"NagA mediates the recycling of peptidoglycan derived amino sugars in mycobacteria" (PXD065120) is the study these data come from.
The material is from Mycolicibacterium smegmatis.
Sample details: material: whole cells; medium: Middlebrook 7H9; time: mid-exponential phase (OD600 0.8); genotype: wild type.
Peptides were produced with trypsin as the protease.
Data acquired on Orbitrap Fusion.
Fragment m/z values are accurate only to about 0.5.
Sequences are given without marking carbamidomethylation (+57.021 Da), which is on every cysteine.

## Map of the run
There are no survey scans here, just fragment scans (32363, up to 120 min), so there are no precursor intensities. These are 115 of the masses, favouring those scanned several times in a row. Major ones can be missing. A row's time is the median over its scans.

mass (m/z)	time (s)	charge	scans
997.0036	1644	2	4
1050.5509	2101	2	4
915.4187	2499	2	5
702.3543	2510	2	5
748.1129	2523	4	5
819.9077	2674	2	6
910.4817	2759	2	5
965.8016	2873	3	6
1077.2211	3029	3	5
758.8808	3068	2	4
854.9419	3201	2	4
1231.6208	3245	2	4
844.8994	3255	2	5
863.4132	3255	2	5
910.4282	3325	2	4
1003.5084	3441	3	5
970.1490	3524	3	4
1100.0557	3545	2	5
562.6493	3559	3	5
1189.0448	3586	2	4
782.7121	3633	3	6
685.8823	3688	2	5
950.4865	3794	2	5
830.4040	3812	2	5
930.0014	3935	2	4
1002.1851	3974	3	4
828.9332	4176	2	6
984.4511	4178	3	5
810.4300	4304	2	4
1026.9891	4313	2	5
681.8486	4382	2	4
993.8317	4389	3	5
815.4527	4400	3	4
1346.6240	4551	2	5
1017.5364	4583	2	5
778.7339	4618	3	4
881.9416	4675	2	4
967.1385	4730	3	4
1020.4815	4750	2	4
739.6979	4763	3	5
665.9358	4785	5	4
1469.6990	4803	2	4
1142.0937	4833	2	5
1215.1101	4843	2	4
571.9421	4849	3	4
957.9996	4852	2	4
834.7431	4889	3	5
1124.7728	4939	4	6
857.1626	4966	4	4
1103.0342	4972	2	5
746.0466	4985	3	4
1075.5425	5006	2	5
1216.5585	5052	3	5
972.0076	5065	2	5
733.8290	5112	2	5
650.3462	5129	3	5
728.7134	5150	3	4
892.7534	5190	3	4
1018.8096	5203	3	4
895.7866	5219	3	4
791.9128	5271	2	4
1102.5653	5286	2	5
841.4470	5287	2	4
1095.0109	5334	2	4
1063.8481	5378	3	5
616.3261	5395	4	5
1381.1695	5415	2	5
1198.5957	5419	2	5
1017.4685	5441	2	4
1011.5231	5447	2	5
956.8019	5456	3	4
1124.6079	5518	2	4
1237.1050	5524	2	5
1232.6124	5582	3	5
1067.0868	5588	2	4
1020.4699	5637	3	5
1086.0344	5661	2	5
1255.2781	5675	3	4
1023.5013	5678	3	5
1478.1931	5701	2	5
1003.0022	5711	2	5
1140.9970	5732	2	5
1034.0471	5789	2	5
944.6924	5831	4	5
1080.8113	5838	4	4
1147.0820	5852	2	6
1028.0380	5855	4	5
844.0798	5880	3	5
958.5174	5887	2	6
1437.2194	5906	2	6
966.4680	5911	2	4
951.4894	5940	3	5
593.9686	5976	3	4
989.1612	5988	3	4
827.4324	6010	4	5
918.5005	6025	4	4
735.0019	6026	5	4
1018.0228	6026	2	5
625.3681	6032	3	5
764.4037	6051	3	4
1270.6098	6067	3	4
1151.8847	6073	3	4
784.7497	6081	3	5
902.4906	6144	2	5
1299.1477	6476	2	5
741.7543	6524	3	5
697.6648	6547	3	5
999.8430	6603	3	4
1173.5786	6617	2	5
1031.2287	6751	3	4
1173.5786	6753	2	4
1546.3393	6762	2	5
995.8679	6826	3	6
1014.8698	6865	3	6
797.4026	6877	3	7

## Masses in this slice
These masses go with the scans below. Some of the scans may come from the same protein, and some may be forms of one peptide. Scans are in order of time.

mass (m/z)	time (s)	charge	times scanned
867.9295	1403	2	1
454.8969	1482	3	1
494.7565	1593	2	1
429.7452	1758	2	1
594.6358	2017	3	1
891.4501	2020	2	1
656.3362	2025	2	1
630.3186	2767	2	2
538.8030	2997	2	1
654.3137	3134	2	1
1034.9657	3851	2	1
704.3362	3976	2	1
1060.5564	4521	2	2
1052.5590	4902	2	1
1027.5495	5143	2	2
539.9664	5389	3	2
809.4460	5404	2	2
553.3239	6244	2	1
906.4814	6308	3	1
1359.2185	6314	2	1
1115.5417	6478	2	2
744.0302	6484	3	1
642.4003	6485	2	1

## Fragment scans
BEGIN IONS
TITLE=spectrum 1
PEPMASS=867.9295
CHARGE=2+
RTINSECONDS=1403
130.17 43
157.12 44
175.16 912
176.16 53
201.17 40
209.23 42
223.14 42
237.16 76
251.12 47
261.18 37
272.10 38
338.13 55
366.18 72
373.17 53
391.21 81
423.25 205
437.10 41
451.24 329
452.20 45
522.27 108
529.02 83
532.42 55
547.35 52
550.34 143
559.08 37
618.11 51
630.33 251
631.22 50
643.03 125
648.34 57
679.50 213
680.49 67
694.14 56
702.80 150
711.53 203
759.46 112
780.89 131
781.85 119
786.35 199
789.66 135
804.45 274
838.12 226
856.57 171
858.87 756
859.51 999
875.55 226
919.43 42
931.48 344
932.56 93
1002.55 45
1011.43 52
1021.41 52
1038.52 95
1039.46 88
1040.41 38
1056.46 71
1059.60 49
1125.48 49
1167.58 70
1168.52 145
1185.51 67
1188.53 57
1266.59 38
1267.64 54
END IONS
Matched peaks:
  175.16 y1 +R
  391.21 y3 +TD
  547.35 y4 +R
  804.45 y7 +AGE
  919.43 y8 +D
  1056.46 y9 +H
  529.02 y9²⁺
  1185.51 y10 +E
  643.03 y11²⁺ +V
  711.53 y12²⁺ +H
  201.17 b2 +LS
  451.24 b4 +LH
  550.34 b5 +V
  679.50 b6 +E
  931.48 b8 +HD
  1002.55 b9 +A
  1059.60 b10 +G
  1188.53 b11 +E
  780.89 b14²⁺ +RTD
  157.12 y1-H2O
  272.10 y2-H2O
  373.17 y3-H2O
  786.35 y7-H2O
  1038.52 y9-H2O
  1167.58 y10-H2O
  1168.52 y10-NH3
  1266.59 y11-H2O
  1267.64 y11-NH3
  532.42 b5-H2O
  423.25 a4
  522.27 a5
  858.87 parent-H2O²⁺
  452.20 b4 isotope
  680.49 b6 isotope
  932.56 b8 isotope
ID: LSLHVEHDAGERTDR
Confidence: 99%
Alternative assignments: -
Source protein: Linear gramicidin synthetase subunit D (mps2, Q3L891)

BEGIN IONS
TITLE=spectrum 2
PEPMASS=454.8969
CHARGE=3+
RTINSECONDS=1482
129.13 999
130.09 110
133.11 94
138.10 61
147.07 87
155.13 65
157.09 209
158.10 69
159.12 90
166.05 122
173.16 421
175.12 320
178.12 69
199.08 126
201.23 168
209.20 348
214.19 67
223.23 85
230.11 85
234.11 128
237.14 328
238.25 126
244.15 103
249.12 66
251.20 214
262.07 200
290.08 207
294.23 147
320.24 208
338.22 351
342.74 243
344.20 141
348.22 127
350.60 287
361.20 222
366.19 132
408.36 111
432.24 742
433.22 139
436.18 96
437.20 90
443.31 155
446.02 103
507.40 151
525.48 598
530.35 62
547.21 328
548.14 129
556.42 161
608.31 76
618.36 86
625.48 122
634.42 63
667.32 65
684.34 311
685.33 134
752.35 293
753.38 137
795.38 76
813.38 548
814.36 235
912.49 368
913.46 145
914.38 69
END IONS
Relative to scan 1, this peptide measures about 372.18 Da lighter. Shared peaks include scan 1's b2 and y1. Shifted by that mass, divided by the ion's charge: scan 1's y7 to 432.24 (y4 here), y8 to 547.21 (y5 here), y9 to 684.34 (y6 here), y9²⁺ to 342.74 (y6²⁺ here), y10 to 813.38 (y7 here).
Matched peaks:
  175.12 y1 +R
  361.20 y3 +GE
  432.24 y4 +A
  547.21 y5 +D
  684.34 y6 +H
  342.74 y6²⁺
  813.38 y7 +E
  912.49 y8 +V
  525.48 y9²⁺ +H
  625.48 y11²⁺ +SL
  201.23 b2 +LS
  157.09 y1-H2O
  344.20 y3-NH3
  667.32 y6-NH3
  795.38 y7-H2O
  173.16 a2
  433.22 y4 isotope
  548.14 y5 isotope
  685.33 y6 isotope
  814.36 y7 isotope
  913.46 y8 isotope
ID: LSLHVEHDAGER
Confidence: 99%
Alternative assignments: -
Source protein: Linear gramicidin synthetase subunit D (mps2, Q3L891)

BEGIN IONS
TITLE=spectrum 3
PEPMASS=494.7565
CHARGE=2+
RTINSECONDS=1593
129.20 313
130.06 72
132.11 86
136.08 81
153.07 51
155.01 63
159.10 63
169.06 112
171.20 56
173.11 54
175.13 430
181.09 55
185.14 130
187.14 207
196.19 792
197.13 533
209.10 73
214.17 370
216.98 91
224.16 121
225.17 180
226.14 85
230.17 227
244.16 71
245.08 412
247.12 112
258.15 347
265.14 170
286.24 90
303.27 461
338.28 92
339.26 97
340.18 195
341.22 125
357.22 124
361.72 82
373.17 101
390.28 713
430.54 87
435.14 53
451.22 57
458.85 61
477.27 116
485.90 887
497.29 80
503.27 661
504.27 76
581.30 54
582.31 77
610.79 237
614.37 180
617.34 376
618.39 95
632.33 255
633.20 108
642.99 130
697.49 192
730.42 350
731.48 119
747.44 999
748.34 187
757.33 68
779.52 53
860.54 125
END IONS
Matched peaks:
  175.13 y1 +R
  303.27 y2 +Q
  390.28 y3 +S
  503.27 y4 +L
  632.33 y5 +E
  747.44 y6 +D
  860.54 y7 +I
  357.22 b3 +QID
  286.24 y2-NH3
  373.17 y3-NH3
  614.37 y5-H2O
  224.16 b2-H2O
  225.17 b2-NH3
  339.26 b3-H2O
  340.18 b3-NH3
  581.30 b5-H2O
  582.31 b5-NH3
  214.17 a2
  485.90 parent-H2O²⁺
  504.27 y4 isotope
  633.20 y5 isotope
  748.34 y6 isotope
ID: QIDELSQR
Confidence: 99%
Alternative assignments: -
Source protein: Linear gramicidin synthetase subunit D (mps2, Q3L891)

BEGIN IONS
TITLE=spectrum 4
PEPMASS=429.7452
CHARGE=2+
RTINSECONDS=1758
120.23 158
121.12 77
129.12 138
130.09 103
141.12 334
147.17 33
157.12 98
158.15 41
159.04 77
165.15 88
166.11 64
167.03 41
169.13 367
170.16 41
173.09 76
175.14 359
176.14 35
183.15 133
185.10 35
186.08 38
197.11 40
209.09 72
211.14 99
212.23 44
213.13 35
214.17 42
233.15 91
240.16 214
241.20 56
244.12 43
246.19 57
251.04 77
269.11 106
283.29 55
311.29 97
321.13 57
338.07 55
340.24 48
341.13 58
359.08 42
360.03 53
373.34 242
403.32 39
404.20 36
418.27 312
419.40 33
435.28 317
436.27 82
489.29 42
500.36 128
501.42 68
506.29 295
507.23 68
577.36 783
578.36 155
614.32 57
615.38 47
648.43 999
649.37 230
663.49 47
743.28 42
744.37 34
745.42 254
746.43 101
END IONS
Matched peaks:
  175.14 y1 +R
  435.28 y3 +PY
  506.29 y4 +A
  577.36 y5 +A
  648.43 y6 +A
  745.42 y7 +P
  373.34 y7²⁺
  211.14 b2 +LP
  157.12 y1-H2O
  321.13 y2-NH3
  418.27 y3-NH3
  489.29 y4-NH3
  183.15 a2
  419.40 y3-NH3 isotope
  436.27 y3 isotope
  507.23 y4 isotope
  578.36 y5 isotope
  649.37 y6 isotope
  746.43 y7 isotope
ID: LPAAAPYR
Confidence: 99%
Alternative assignments: -
Source protein: Linear gramicidin synthetase subunit D (mps2, Q3L891)

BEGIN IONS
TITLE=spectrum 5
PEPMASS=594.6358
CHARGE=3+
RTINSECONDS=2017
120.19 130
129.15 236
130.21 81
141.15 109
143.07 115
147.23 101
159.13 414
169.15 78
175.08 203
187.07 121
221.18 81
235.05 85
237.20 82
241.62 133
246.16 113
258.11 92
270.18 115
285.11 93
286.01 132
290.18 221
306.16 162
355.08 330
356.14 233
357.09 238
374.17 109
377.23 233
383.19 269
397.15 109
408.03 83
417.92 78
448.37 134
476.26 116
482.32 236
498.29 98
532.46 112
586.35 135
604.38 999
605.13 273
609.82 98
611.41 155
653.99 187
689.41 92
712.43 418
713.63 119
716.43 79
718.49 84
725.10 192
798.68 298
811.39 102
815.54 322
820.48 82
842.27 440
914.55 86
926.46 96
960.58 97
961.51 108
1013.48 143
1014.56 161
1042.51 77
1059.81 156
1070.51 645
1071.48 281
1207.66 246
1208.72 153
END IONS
Matched peaks:
  175.08 y1 +R
  246.16 y2 +A
  383.19 y3 +H
  482.32 y4 +V
  611.41 y5 +E
  811.39 y7 +VT
  926.46 y8 +D
  1013.48 y9 +S
  1207.66 y11 +HG
  604.38 y11²⁺
  653.99 y12²⁺ +V
  689.41 y13²⁺ +A
  725.10 y14²⁺ +A
  798.68 y15²⁺ +F
  842.27 y16²⁺ +S
  187.07 b2 +VS
  476.26 b5 +FAA
  586.35 b12²⁺
  498.29 y9-H2O²⁺
  169.15 b2-H2O
  159.13 a2
  377.23 a4
  1042.51 a11
  306.16 y5²⁺ or a3
  712.43 y6 or b7
  1070.51 y10 or b11
  120.19 immonium F
  1208.72 y11 isotope
ID: VSFAAVHGSDVTEVHAR
Confidence: 99%
Alternative assignments: -
Source protein: Linear gramicidin synthetase subunit D (mps2, Q3L891)

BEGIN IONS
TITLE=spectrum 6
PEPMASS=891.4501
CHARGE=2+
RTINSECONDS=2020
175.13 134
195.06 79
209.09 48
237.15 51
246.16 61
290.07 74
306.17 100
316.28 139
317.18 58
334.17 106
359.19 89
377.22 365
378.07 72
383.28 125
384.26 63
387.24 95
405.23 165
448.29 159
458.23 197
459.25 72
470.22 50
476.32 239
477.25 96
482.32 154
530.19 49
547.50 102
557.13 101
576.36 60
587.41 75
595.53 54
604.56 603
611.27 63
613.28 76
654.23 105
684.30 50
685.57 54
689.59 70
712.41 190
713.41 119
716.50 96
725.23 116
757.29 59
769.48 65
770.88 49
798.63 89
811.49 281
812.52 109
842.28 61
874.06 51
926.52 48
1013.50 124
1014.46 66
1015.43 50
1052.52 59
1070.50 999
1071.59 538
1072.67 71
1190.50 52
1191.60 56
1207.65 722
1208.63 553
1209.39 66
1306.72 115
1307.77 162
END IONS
The same neutral mass as scan 5, at another charge and at about the same time. Shared peaks include scan 5's y7, y8, y9, y11, y11²⁺, y13²⁺, y14²⁺ and y15²⁺.
Matched peaks:
  175.13 y1 +R
  246.16 y2 +A
  383.28 y3 +H
  482.32 y4 +V
  611.27 y5 +E
  811.49 y7 +VT
  926.52 y8 +D
  1013.50 y9 +S
  1070.50 y10 +G
  1207.65 y11 +H
  604.56 y11²⁺
  1306.72 y12 +V
  689.59 y13²⁺ +A
  725.23 y14²⁺ +A
  798.63 y15²⁺ +F
  334.17 b3 +VSF
  405.23 b4 +A
  476.32 b5 +A
  769.48 b8 +VHG
  1190.50 y11-NH3
  316.28 b3-H2O
  387.24 b4-H2O
  458.23 b5-H2O
  306.17 a3
  377.22 a4
  448.29 a5
  547.50 a6
  712.41 y6 or b7
  477.25 b5 isotope
  812.52 y7 isotope
  1014.46 y9 isotope
  1071.59 y10 isotope
  1208.63 y11 isotope
ID: VSFAAVHGSDVTEVHAR
Confidence: 99%
Alternative assignments: -
Source protein: Linear gramicidin synthetase subunit D (mps2, Q3L891)

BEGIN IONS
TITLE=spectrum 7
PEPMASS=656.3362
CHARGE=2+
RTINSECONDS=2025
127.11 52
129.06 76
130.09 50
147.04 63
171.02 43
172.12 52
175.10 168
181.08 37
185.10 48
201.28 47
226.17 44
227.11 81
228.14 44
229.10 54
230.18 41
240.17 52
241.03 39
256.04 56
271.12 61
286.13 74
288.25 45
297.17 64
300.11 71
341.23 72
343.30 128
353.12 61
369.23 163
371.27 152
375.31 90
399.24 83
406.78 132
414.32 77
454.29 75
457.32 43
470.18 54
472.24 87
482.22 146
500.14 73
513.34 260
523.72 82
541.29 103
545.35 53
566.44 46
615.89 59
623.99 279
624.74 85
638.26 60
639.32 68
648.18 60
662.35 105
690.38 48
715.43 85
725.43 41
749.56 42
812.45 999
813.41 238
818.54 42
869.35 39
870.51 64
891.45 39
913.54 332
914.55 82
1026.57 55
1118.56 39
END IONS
Matched peaks:
  175.10 y1 +R
  343.30 y3 +PA
  414.32 y4 +A
  513.34 y5 +V
  715.43 y7 +SD
  812.45 y8 +P
  406.78 y8²⁺
  913.54 y9 +T
  457.32 y9²⁺
  1026.57 y10 +L
  172.12 b3 +GGG
  229.10 b4 +G
  286.13 b5 +G
  399.24 b6 +L
  500.14 b7 +T
  482.22 b7-H2O
  371.27 a6
  472.24 a7
  870.51 a11
  813.41 y8 isotope
  914.55 y9 isotope
ID: GGGGGLTPSDVAPAR
Confidence: 99%
Alternative assignments: -
Source protein: Linear gramicidin synthetase subunit D (mps2, Q3L891)

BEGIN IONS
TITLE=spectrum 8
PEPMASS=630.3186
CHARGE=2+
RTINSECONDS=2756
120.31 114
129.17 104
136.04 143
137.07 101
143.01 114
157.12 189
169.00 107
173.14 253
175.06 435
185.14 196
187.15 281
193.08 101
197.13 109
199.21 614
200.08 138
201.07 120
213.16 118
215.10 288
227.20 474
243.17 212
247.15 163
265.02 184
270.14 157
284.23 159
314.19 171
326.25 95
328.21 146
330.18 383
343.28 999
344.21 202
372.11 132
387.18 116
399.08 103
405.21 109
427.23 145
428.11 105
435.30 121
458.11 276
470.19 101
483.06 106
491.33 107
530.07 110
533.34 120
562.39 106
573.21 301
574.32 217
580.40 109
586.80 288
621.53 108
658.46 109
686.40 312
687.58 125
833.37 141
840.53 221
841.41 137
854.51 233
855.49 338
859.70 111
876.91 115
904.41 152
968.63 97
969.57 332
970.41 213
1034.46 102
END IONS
Matched peaks:
  175.06 y1 +R
  343.28 y3 +PA
  458.11 y4 +D
  573.21 y5 +D
  686.40 y6 +I
  833.37 y7 +M(ox)
  904.41 y8 +A
  227.20 b2 +LL
  427.23 b4 +EA
  157.12 y1-H2O
  326.25 y3-NH3
  199.21 a2
  328.21 a3
  621.53 parent-H2O²⁺
  687.58 y6 isotope
ID: LLEAM(ox)IDDPAR
Confidence: 99%
Alternative assignments: -
Source protein: Linear gramicidin synthetase subunit D (mps2, Q3L891)

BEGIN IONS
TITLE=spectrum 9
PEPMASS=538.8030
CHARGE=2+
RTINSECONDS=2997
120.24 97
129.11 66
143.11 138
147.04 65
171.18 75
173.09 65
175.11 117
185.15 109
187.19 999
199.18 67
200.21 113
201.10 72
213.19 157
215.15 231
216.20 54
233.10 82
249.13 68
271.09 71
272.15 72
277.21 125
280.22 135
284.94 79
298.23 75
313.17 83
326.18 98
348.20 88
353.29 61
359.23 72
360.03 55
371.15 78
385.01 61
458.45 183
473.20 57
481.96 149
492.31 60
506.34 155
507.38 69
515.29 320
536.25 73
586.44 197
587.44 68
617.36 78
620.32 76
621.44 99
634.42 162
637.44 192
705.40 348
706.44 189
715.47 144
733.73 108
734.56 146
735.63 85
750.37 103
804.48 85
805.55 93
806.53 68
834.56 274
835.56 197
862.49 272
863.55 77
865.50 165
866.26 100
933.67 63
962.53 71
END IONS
Matched peaks:
  147.04 y1 +K
  515.29 y5
  586.44 y6 +A
  715.47 y7 +E
  862.49 y8 +F
  215.15 b2 +TL
  129.11 y1-H2O
  200.21 y2-H2O
  473.20 b4-H2O
  187.19 a2
  120.24 immonium F
  587.44 y6 isotope
  863.55 y8 isotope
ID: TLFEAPTVAK
Confidence: 99%
Alternative assignments: -
Source protein: Linear gramicidin synthetase subunit D (mps2, Q3L891)

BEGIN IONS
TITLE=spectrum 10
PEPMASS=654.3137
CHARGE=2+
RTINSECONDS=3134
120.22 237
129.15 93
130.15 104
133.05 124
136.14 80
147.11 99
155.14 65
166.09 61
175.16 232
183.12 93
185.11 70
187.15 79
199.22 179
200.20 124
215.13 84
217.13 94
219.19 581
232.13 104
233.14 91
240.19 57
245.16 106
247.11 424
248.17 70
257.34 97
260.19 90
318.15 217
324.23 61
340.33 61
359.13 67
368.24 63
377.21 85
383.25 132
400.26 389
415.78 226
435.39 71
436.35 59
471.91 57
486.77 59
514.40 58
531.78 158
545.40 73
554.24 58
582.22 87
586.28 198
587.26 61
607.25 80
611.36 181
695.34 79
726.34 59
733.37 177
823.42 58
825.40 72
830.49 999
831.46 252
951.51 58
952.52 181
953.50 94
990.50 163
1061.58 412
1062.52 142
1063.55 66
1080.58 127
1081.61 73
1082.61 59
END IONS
Matched peaks:
  175.16 y1 +R
  400.26 y4 +PGA
  586.28 y6 +GE
  733.37 y7 +F
  830.49 y8 +P
  415.78 y8²⁺
  990.50 y9 +C
  1061.58 y10 +A
  247.11 b2 +FV
  318.15 b3 +A
  1062.52 b10
  383.25 y4-NH3
  486.77 y9-H2O²⁺
  219.19 a2
  587.26 y6 isotope
  831.46 y8 isotope
  1063.55 b10 isotope
ID: FVACPFGEPGAR
Confidence: 99%
Alternative assignments: -
Source protein: Linear gramicidin synthetase subunit D (mps2, Q3L891)

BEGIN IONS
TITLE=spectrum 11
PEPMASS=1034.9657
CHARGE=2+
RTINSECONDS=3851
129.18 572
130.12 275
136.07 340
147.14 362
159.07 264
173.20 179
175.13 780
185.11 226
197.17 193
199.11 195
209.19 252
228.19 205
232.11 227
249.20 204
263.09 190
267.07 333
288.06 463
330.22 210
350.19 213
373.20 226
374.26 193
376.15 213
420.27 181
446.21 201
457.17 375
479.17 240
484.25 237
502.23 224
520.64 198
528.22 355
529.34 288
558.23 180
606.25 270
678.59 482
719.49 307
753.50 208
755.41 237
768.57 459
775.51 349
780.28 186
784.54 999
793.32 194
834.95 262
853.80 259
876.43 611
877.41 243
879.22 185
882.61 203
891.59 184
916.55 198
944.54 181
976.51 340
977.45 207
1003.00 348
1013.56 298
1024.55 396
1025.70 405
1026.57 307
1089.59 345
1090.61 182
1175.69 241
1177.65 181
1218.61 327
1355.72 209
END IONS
Matched peaks:
  175.13 y1 +R
  446.21 y4 +AAE
  606.25 y5 +C
  719.49 y6 +L
  976.51 y8 +EQ
  1089.59 y9 +I
  1218.61 y10 +E
  1355.72 y11 +H
  678.59 y11²⁺
  784.54 y13²⁺ +PD
  834.95 y14²⁺ +T
  891.59 y15²⁺ +L
  173.20 b2 +GD
  288.06 b3 +D
  502.23 b5 +LT
  882.61 y15-H2O²⁺
  484.25 b5-H2O
  373.20 a4
  1025.70 parent-H2O²⁺
  977.45 y8 isotope
  1090.61 y9 isotope
ID: GDDLTPDHEIEQLCAAER
Confidence: 99%
Alternative assignments: -
Source protein: Linear gramicidin synthetase subunit D (mps2, Q3L891)

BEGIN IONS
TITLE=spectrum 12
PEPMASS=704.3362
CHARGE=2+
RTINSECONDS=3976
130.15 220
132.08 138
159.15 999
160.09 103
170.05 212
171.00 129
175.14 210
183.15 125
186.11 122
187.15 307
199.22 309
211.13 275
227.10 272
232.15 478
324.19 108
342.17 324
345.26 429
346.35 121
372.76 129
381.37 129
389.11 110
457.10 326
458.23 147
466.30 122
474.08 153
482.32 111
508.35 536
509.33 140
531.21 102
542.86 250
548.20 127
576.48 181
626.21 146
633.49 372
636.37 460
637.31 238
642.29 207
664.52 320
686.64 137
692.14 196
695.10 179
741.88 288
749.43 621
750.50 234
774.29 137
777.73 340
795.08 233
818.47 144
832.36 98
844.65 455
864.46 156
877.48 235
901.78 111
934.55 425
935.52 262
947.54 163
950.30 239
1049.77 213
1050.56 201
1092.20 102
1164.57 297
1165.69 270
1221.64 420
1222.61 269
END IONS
Matched peaks:
  175.14 y1 +R
  232.15 y2 +G
  345.26 y3 +L
  508.35 y4 +Y
  636.37 y5 +Q
  749.43 y6 +L
  877.48 y7 +Q
  934.55 y8 +G
  1164.57 y10 +DD
  1221.64 y11 +G
  474.08 b4
  531.21 b5 +G
  642.29 b6-NH3
  509.33 y4 isotope
  637.31 y5 isotope
  750.50 y6 isotope
  935.52 y8 isotope
  1165.69 y10 isotope
  1222.61 y11 isotope
ID: WGDDGQLQYLGR
Confidence: 99%
Alternative assignments: -
Source protein: Linear gramicidin synthetase subunit D (mps2, Q3L891)

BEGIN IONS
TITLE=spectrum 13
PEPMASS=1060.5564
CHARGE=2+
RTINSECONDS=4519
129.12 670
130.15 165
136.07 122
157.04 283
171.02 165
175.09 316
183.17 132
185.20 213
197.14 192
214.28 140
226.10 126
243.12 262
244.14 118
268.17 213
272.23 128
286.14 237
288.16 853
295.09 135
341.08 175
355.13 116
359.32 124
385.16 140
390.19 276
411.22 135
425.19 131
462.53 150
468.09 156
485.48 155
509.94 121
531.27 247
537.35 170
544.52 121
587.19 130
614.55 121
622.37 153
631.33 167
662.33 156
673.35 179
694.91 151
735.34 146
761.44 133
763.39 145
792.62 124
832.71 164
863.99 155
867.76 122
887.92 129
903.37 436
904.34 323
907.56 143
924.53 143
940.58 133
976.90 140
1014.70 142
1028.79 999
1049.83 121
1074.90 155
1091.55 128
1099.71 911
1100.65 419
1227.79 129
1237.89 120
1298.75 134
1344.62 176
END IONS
Matched peaks:
  175.09 y1 +R
  288.16 y2 +L
  662.33 y6
  761.44 y7 +V
  903.37 y9 +AA
  1099.71 y11 +PV
  1227.79 y12 +K
  614.55 y12²⁺
  1298.75 y13 +A
  792.62 y16²⁺ +LGD
  243.12 b2 +LE
  390.19 b3 +F
  537.35 b4 +M(ox)
  157.04 y1-H2O
  385.16 y3-H2O
  622.37 a5
  904.34 y9 isotope
  1100.65 y11 isotope
ID: LEFM(ox)LGDAKPVAAVTTGDLR
Confidence: 99%
Alternative assignments: -
Source protein: Linear gramicidin synthetase subunit D (mps2, Q3L891)

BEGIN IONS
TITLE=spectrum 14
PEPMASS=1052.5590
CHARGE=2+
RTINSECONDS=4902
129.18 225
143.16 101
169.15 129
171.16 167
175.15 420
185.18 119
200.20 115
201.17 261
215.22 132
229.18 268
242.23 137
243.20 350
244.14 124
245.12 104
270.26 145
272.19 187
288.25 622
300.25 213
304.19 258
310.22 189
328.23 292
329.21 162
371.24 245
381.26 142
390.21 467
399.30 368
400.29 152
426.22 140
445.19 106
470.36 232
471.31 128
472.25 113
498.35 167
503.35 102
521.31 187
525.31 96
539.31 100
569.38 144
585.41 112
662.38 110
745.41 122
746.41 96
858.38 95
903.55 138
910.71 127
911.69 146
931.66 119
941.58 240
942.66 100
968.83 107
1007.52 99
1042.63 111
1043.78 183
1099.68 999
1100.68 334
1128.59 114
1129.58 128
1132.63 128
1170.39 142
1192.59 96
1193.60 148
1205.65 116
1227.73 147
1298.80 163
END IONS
Relative to scan 13, this peptide measures about 15.99 Da lighter. Shared peaks include that scan's b3, y1, y2, y6, y9, y11, y12 and y13. Shifted by that mass: that scan's b4 to 521.31.
Matched peaks:
  175.15 y1 +R
  288.25 y2 +L
  662.38 y6
  903.55 y9 +AAV
  1099.68 y11 +PV
  1227.73 y12 +K
  1298.80 y13 +A
  931.66 y18²⁺
  243.20 b2 +LE
  390.21 b3 +F
  521.31 b4 +M
  270.26 y2-H2O
  503.35 b4-H2O
  215.22 a2
  1043.78 parent-H2O²⁺
  1100.68 y11 isotope
ID: LEFMLGDAKPVAAVTTGDLR
Confidence: 99%
Alternative assignments: -
Source protein: Linear gramicidin synthetase subunit D (mps2, Q3L891)

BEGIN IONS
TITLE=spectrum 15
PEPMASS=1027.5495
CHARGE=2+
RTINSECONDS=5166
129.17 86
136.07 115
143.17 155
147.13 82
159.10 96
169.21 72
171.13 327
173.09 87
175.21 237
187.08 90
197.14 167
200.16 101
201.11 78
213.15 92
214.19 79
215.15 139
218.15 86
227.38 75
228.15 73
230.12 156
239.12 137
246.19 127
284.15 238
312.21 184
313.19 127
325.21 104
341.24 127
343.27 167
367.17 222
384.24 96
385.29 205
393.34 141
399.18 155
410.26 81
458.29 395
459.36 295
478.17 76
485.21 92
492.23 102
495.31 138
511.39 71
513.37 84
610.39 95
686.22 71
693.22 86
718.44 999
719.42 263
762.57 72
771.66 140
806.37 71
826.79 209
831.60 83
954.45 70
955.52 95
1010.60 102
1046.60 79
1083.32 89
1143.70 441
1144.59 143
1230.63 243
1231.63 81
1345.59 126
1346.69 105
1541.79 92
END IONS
Matched peaks:
  175.21 y1 +R
  246.19 y2 +A
  393.34 y3 +F
  492.23 y4 +V
  718.44 y6 +PE
  831.60 y7 +I
  1046.60 y9 +QS
  1143.70 y10 +P
  1230.63 y11 +S
  1345.59 y12 +D
  1541.79 y14 +PV
  771.66 y14²⁺
  171.13 b2 +AV
  284.15 b3 +L
  385.29 b4 +T
  513.37 b5 +Q
  610.39 b6 +P
  762.57 y14-H2O²⁺
  495.31 b5-H2O
  806.37 b8-H2O
  143.17 a2
  719.42 y6 isotope
  1144.59 y10 isotope
  1231.63 y11 isotope
  1346.69 y12 isotope
ID: AVLTQPVDSPQSIPEVFAR
Confidence: 99%
Alternative assignments: -
Source protein: Linear gramicidin synthetase subunit D (mps2, Q3L891)

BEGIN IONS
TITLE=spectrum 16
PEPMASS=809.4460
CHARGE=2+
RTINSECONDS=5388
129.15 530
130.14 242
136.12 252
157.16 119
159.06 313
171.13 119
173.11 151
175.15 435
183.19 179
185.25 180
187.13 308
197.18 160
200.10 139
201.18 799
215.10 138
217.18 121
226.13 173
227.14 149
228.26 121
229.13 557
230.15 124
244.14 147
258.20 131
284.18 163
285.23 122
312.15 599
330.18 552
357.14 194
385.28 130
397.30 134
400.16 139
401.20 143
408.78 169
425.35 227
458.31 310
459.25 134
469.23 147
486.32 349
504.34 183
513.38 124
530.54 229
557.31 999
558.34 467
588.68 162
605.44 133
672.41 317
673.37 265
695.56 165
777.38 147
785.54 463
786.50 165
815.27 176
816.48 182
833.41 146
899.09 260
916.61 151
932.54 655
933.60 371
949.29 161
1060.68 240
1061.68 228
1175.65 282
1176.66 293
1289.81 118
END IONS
Matched peaks:
  175.15 y1 +R
  486.32 y4 +PTL
  557.31 y5 +A
  672.41 y6 +D
  785.54 y7 +I
  932.54 y8 +F
  1060.68 y9 +K
  1175.65 y10 +D
  695.56 y12²⁺ +TL
  229.13 b2 +DL
  330.18 b3 +T
  833.41 b7
  157.16 y1-H2O
  312.15 b3-H2O
  425.35 b4-H2O
  816.48 b7-NH3
  201.18 a2
  786.50 y7 isotope
  933.60 y8 isotope
ID: DLTLDKFIDAPTLR
Confidence: 99%
Alternative assignments: -
Source protein: Linear gramicidin synthetase subunit D (mps2, Q3L891)

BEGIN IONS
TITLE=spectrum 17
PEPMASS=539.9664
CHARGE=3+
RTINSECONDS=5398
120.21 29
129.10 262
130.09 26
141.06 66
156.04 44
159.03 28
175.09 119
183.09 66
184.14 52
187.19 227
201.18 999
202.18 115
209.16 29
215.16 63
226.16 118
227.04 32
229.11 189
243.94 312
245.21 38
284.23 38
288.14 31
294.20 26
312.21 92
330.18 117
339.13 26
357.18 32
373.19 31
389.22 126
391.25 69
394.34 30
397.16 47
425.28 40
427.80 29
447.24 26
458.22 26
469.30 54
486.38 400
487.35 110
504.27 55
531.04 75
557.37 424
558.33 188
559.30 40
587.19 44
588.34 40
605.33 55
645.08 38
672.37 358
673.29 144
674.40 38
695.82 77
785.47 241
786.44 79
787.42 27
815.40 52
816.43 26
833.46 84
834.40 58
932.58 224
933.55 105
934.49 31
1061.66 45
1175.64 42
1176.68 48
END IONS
The same neutral mass as scan 16, in a different charge state and at about the same time. The peaks in common include that scan's b7, y1, y4, y5, y6, y7, y8 and y10.
Matched peaks:
  175.09 y1 +R
  288.14 y2 +L
  389.22 y3 +T
  486.38 y4 +P
  243.94 y4²⁺
  557.37 y5 +A
  672.37 y6 +D
  785.47 y7 +I
  932.58 y8 +F
  1175.64 y10 +DK
  645.08 y11²⁺ +L
  229.11 b2 +DL
  330.18 b3 +T
  833.46 b7
  1061.66 b9 +ID
  469.30 y4-NH3
  312.21 b3-H2O
  425.28 b4-H2O
  815.40 b7-H2O
  201.18 a2
  120.21 immonium F
  487.35 y4 isotope
  673.29 y6 isotope
  786.44 y7 isotope
  834.40 b7 isotope
  933.55 y8 isotope
ID: DLTLDKFIDAPTLR
Confidence: 99%
Alternative assignments: -
Source protein: Linear gramicidin synthetase subunit D (mps2, Q3L891)

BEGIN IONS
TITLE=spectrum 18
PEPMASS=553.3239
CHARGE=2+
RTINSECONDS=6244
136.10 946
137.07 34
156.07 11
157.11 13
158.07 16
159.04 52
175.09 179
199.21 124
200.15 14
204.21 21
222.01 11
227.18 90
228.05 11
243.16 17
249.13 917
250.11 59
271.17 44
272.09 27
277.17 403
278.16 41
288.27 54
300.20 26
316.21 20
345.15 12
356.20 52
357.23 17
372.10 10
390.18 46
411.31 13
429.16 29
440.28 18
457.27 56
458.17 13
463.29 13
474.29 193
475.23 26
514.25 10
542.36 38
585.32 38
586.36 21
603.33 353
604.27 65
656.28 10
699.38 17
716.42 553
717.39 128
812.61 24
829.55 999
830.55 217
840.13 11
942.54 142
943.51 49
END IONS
Matched peaks:
  175.09 y1 +R
  288.27 y2 +L
  474.29 y3 +W
  603.33 y4 +E
  716.42 y5 +L
  829.55 y6 +L
  942.54 y7 +L
  277.17 b2 +YL
  390.18 b3 +L
  271.17 y2-NH3
  457.27 y3-NH3
  585.32 y4-H2O
  812.61 y6-NH3
  249.13 a2
  159.04 immonium W
  458.17 y3-NH3 isotope
  475.23 y3 isotope
  604.27 y4 isotope
  717.39 y5 isotope
  830.55 y6 isotope
  943.51 y7 isotope
ID: YLLLEWLR
Confidence: 99%
Alternative assignments: -
Source protein: Linear gramicidin synthetase subunit D (mps2, Q3L891)

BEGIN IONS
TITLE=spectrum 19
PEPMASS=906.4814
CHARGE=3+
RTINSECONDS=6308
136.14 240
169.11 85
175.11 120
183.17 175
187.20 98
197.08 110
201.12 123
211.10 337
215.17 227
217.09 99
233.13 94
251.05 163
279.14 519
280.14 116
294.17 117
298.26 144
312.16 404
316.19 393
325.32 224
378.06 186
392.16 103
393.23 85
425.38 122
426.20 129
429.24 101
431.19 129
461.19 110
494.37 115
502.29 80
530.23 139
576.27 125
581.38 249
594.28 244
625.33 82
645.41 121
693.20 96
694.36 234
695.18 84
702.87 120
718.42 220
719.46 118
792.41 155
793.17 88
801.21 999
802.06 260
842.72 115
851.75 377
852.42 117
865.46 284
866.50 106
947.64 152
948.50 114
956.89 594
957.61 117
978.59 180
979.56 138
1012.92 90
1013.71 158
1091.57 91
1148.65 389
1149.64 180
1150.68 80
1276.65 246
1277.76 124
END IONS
Matched peaks:
  175.11 y1 +R
  393.23 y3 +FA
  494.37 y4 +T
  581.38 y5 +S
  718.42 y6 +H
  865.46 y7 +F
  978.59 y8 +L
  1091.57 y9 +L
  1148.65 y10 +G
  1276.65 y11 +Q
  702.87 y12²⁺ +Q
  502.29 y13³⁺ +V
  801.21 y14²⁺ +P
  851.75 y15²⁺ +T
  956.89 y17²⁺ +PL
  852.42 y23³⁺
  279.14 b2 +YD
  594.28 b5 +VTD
  461.19 b4-H2O
  576.27 b5-H2O
  251.05 a2
  136.14 immonium Y
  719.46 y6 isotope
  866.50 y7 isotope
  979.56 y8 isotope
  1149.64 y10 isotope
ID: YDVTDVLPLTPVQQGLLFHSTFAR
Confidence: 99%
Alternative assignments: -
Source protein: Linear gramicidin synthetase subunit D (mps2, Q3L891)

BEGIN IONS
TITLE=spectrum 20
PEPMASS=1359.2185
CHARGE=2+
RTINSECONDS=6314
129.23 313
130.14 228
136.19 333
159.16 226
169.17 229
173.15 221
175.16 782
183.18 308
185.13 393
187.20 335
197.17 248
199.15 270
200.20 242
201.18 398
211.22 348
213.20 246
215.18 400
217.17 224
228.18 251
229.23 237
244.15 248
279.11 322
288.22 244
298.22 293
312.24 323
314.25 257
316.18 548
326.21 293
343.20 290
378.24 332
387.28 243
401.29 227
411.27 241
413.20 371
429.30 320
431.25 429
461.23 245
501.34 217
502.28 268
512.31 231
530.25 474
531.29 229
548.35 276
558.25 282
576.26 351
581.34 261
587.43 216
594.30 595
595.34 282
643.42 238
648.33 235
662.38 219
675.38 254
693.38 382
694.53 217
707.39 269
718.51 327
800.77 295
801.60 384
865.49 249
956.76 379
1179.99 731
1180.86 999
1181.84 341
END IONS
Same neutral mass as scan 19, in a different charge state and at about the same time. Recurring here: that scan's b2, b5, y1, y5, y6, y7 and y17²⁺.
Matched peaks:
  175.16 y1 +R
  581.34 y5
  718.51 y6 +H
  865.49 y7 +F
  956.76 y17²⁺
  279.11 b2 +YD
  378.24 b3 +V
  594.30 b5 +TD
  693.38 b6 +V
  228.18 y2-H2O
  461.23 b4-H2O
  576.26 b5-H2O
  675.38 b6-H2O
  595.34 b5 isotope
  694.53 b6 isotope
ID: YDVTDVLPLTPVQQGLLFHSTFAR
Confidence: 90%
Alternative assignments: -
Source protein: Linear gramicidin synthetase subunit D (mps2, Q3L891)

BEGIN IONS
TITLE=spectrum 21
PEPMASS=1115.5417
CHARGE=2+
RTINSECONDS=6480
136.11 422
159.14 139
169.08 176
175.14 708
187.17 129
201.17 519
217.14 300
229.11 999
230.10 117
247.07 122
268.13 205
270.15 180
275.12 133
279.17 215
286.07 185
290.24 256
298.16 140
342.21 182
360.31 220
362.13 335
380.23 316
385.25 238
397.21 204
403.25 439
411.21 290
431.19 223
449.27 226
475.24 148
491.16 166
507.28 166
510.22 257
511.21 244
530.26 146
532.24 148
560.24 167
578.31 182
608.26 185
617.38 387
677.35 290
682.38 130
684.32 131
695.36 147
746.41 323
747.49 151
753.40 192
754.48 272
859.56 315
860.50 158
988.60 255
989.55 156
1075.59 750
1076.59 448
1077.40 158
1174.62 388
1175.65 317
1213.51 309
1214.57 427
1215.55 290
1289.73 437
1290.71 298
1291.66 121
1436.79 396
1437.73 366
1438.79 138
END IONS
Matched peaks:
  175.14 y1 +R
  290.24 y2 +D
  403.25 y3 +I
  617.38 y5 +TL
  746.41 y6 +E
  859.56 y7 +I
  988.60 y8 +E
  1075.59 y9 +S
  1174.62 y10 +V
  1289.73 y11 +D
  1436.79 y12 +F
  229.11 b2 +VE
  507.28 b4 +YD
  608.26 b5 +T
  695.36 b6 +S
  385.25 y3-H2O
  677.35 b6-H2O
  201.17 a2
  136.11 immonium Y
  747.49 y6 isotope
  860.50 y7 isotope
  989.55 y8 isotope
  1076.59 y9 isotope
  1175.65 y10 isotope
  1290.71 y11 isotope
  1437.73 y12 isotope
ID: VEYDTSVFDVSEIETLIDR
Confidence: 99%
Alternative assignments: -
Source protein: Linear gramicidin synthetase subunit D (mps2, Q3L891)

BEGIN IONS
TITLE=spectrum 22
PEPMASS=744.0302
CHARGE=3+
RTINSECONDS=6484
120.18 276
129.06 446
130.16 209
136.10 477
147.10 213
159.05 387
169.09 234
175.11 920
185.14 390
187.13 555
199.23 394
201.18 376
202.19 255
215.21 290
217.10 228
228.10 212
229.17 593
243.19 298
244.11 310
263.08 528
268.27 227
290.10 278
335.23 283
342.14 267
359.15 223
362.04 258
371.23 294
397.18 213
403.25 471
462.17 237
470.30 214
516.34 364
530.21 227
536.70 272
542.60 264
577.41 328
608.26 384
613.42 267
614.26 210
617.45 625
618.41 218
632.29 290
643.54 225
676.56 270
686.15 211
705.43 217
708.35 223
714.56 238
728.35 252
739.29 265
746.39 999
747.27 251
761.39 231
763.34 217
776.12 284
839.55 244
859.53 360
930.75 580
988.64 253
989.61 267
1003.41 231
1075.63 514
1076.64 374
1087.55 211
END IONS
The same neutral mass as scan 21, at another charge and at about the same time. Recurring here: that scan's y1, y2, y3, y5, y6, y7, y8 and y9.
Matched peaks:
  175.11 y1 +R
  290.10 y2 +D
  403.25 y3 +I
  516.34 y4 +L
  617.45 y5 +T
  746.39 y6 +E
  859.53 y7 +I
  988.64 y8 +E
  1075.63 y9 +S
  229.17 b2 +VE
  608.26 b5 +YDT
  201.18 a2
  120.18 immonium F
  136.10 immonium Y
  618.41 y5 isotope
  747.27 y6 isotope
  1076.64 y9 isotope
ID: VEYDTSVFDVSEIETLIDR
Confidence: 99%
Alternative assignments: -
Source protein: Linear gramicidin synthetase subunit D (mps2, Q3L891)

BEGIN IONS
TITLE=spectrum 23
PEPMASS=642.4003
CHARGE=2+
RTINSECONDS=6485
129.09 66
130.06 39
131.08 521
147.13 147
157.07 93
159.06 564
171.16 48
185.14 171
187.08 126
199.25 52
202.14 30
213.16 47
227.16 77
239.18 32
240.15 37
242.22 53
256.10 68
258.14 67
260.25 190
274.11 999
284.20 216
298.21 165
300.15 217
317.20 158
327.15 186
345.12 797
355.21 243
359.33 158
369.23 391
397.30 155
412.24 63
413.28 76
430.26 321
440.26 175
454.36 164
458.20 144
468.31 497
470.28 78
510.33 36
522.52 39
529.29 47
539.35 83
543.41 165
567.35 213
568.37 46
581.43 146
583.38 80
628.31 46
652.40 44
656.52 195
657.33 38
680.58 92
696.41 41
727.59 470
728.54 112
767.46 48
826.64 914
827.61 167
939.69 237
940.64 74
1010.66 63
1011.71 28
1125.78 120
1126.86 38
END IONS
Matched peaks:
  147.13 y1 +K
  260.25 y2 +L
  359.33 y3 +V
  430.26 y4 +A
  543.41 y5 +L
  656.52 y6 +I
  727.59 y7 +A
  826.64 y8 +V
  939.69 y9 +I
  470.28 y9²⁺
  1010.66 y10 +A
  1125.78 y11 +D
  159.06 b2 +SA
  274.11 b3 +D
  345.12 b4 +A
  458.20 b5 +I
  628.31 b7 +VA
  129.09 y1-H2O
  242.22 y2-H2O
  412.24 y4-H2O
  413.28 y4-NH3
  256.10 b3-H2O
  327.15 b4-H2O
  440.26 b5-H2O
  539.35 b6-H2O
  131.08 a2
  317.20 a4
  529.29 a6
  657.33 y6 isotope
  728.54 y7 isotope
  827.61 y8 isotope
  940.64 y9 isotope
  1011.71 y10 isotope
  1126.86 y11 isotope
ID: SADAIVAILAVLK
Confidence: 99%
Alternative assignments: -
Source protein: Linear gramicidin synthetase subunit D (mps2, Q3L891)

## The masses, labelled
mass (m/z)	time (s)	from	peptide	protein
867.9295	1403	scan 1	LSLHVEHDAGERTDR	mps2
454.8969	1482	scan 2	LSLHVEHDAGER	mps2
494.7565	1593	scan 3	QIDELSQR	mps2
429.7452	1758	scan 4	LPAAAPYR	mps2
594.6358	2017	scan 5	VSFAAVHGSDVTEVHAR	mps2
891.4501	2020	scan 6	VSFAAVHGSDVTEVHAR	mps2
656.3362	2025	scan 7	GGGGGLTPSDVAPAR	mps2
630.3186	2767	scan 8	LLEAM(ox)IDDPAR	mps2
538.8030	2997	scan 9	TLFEAPTVAK	mps2
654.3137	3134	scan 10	FVACPFGEPGAR	mps2
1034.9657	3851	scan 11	GDDLTPDHEIEQLCAAER	mps2
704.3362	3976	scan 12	WGDDGQLQYLGR	mps2
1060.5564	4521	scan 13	LEFM(ox)LGDAKPVAAVTTGDLR	mps2
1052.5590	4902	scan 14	LEFMLGDAKPVAAVTTGDLR	mps2
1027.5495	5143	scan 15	AVLTQPVDSPQSIPEVFAR	mps2
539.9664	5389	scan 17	DLTLDKFIDAPTLR	mps2
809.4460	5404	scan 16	DLTLDKFIDAPTLR	mps2
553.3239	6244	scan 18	YLLLEWLR	mps2
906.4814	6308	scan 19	YDVTDVLPLTPVQQGLLFHSTFAR	mps2
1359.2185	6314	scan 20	YDVTDVLPLTPVQQGLLFHSTFAR	mps2
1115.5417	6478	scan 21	VEYDTSVFDVSEIETLIDR	mps2
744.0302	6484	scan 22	VEYDTSVFDVSEIETLIDR	mps2
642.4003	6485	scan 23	SADAIVAILAVLK	mps2

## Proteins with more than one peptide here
- Scans 1, 2, 3, 4, 5, 6, 7, 8, 9, 10, 11, 12, 13, 14, 15, 16, 17, 18, 19, 20, 21, 22 and 23: 18 peptides of Linear gramicidin synthetase subunit D (mps2, Q3L891). These scans cover residues 1060-1074, 1079-1110, 1178-1195, 1251-1258, 1470-1488, 1492-1502, 1525-1543, 1595-1607, 1624-1643, 1888-1899, 1909-1920, 2083-2138 and 2165-2172 of its 2559 residues.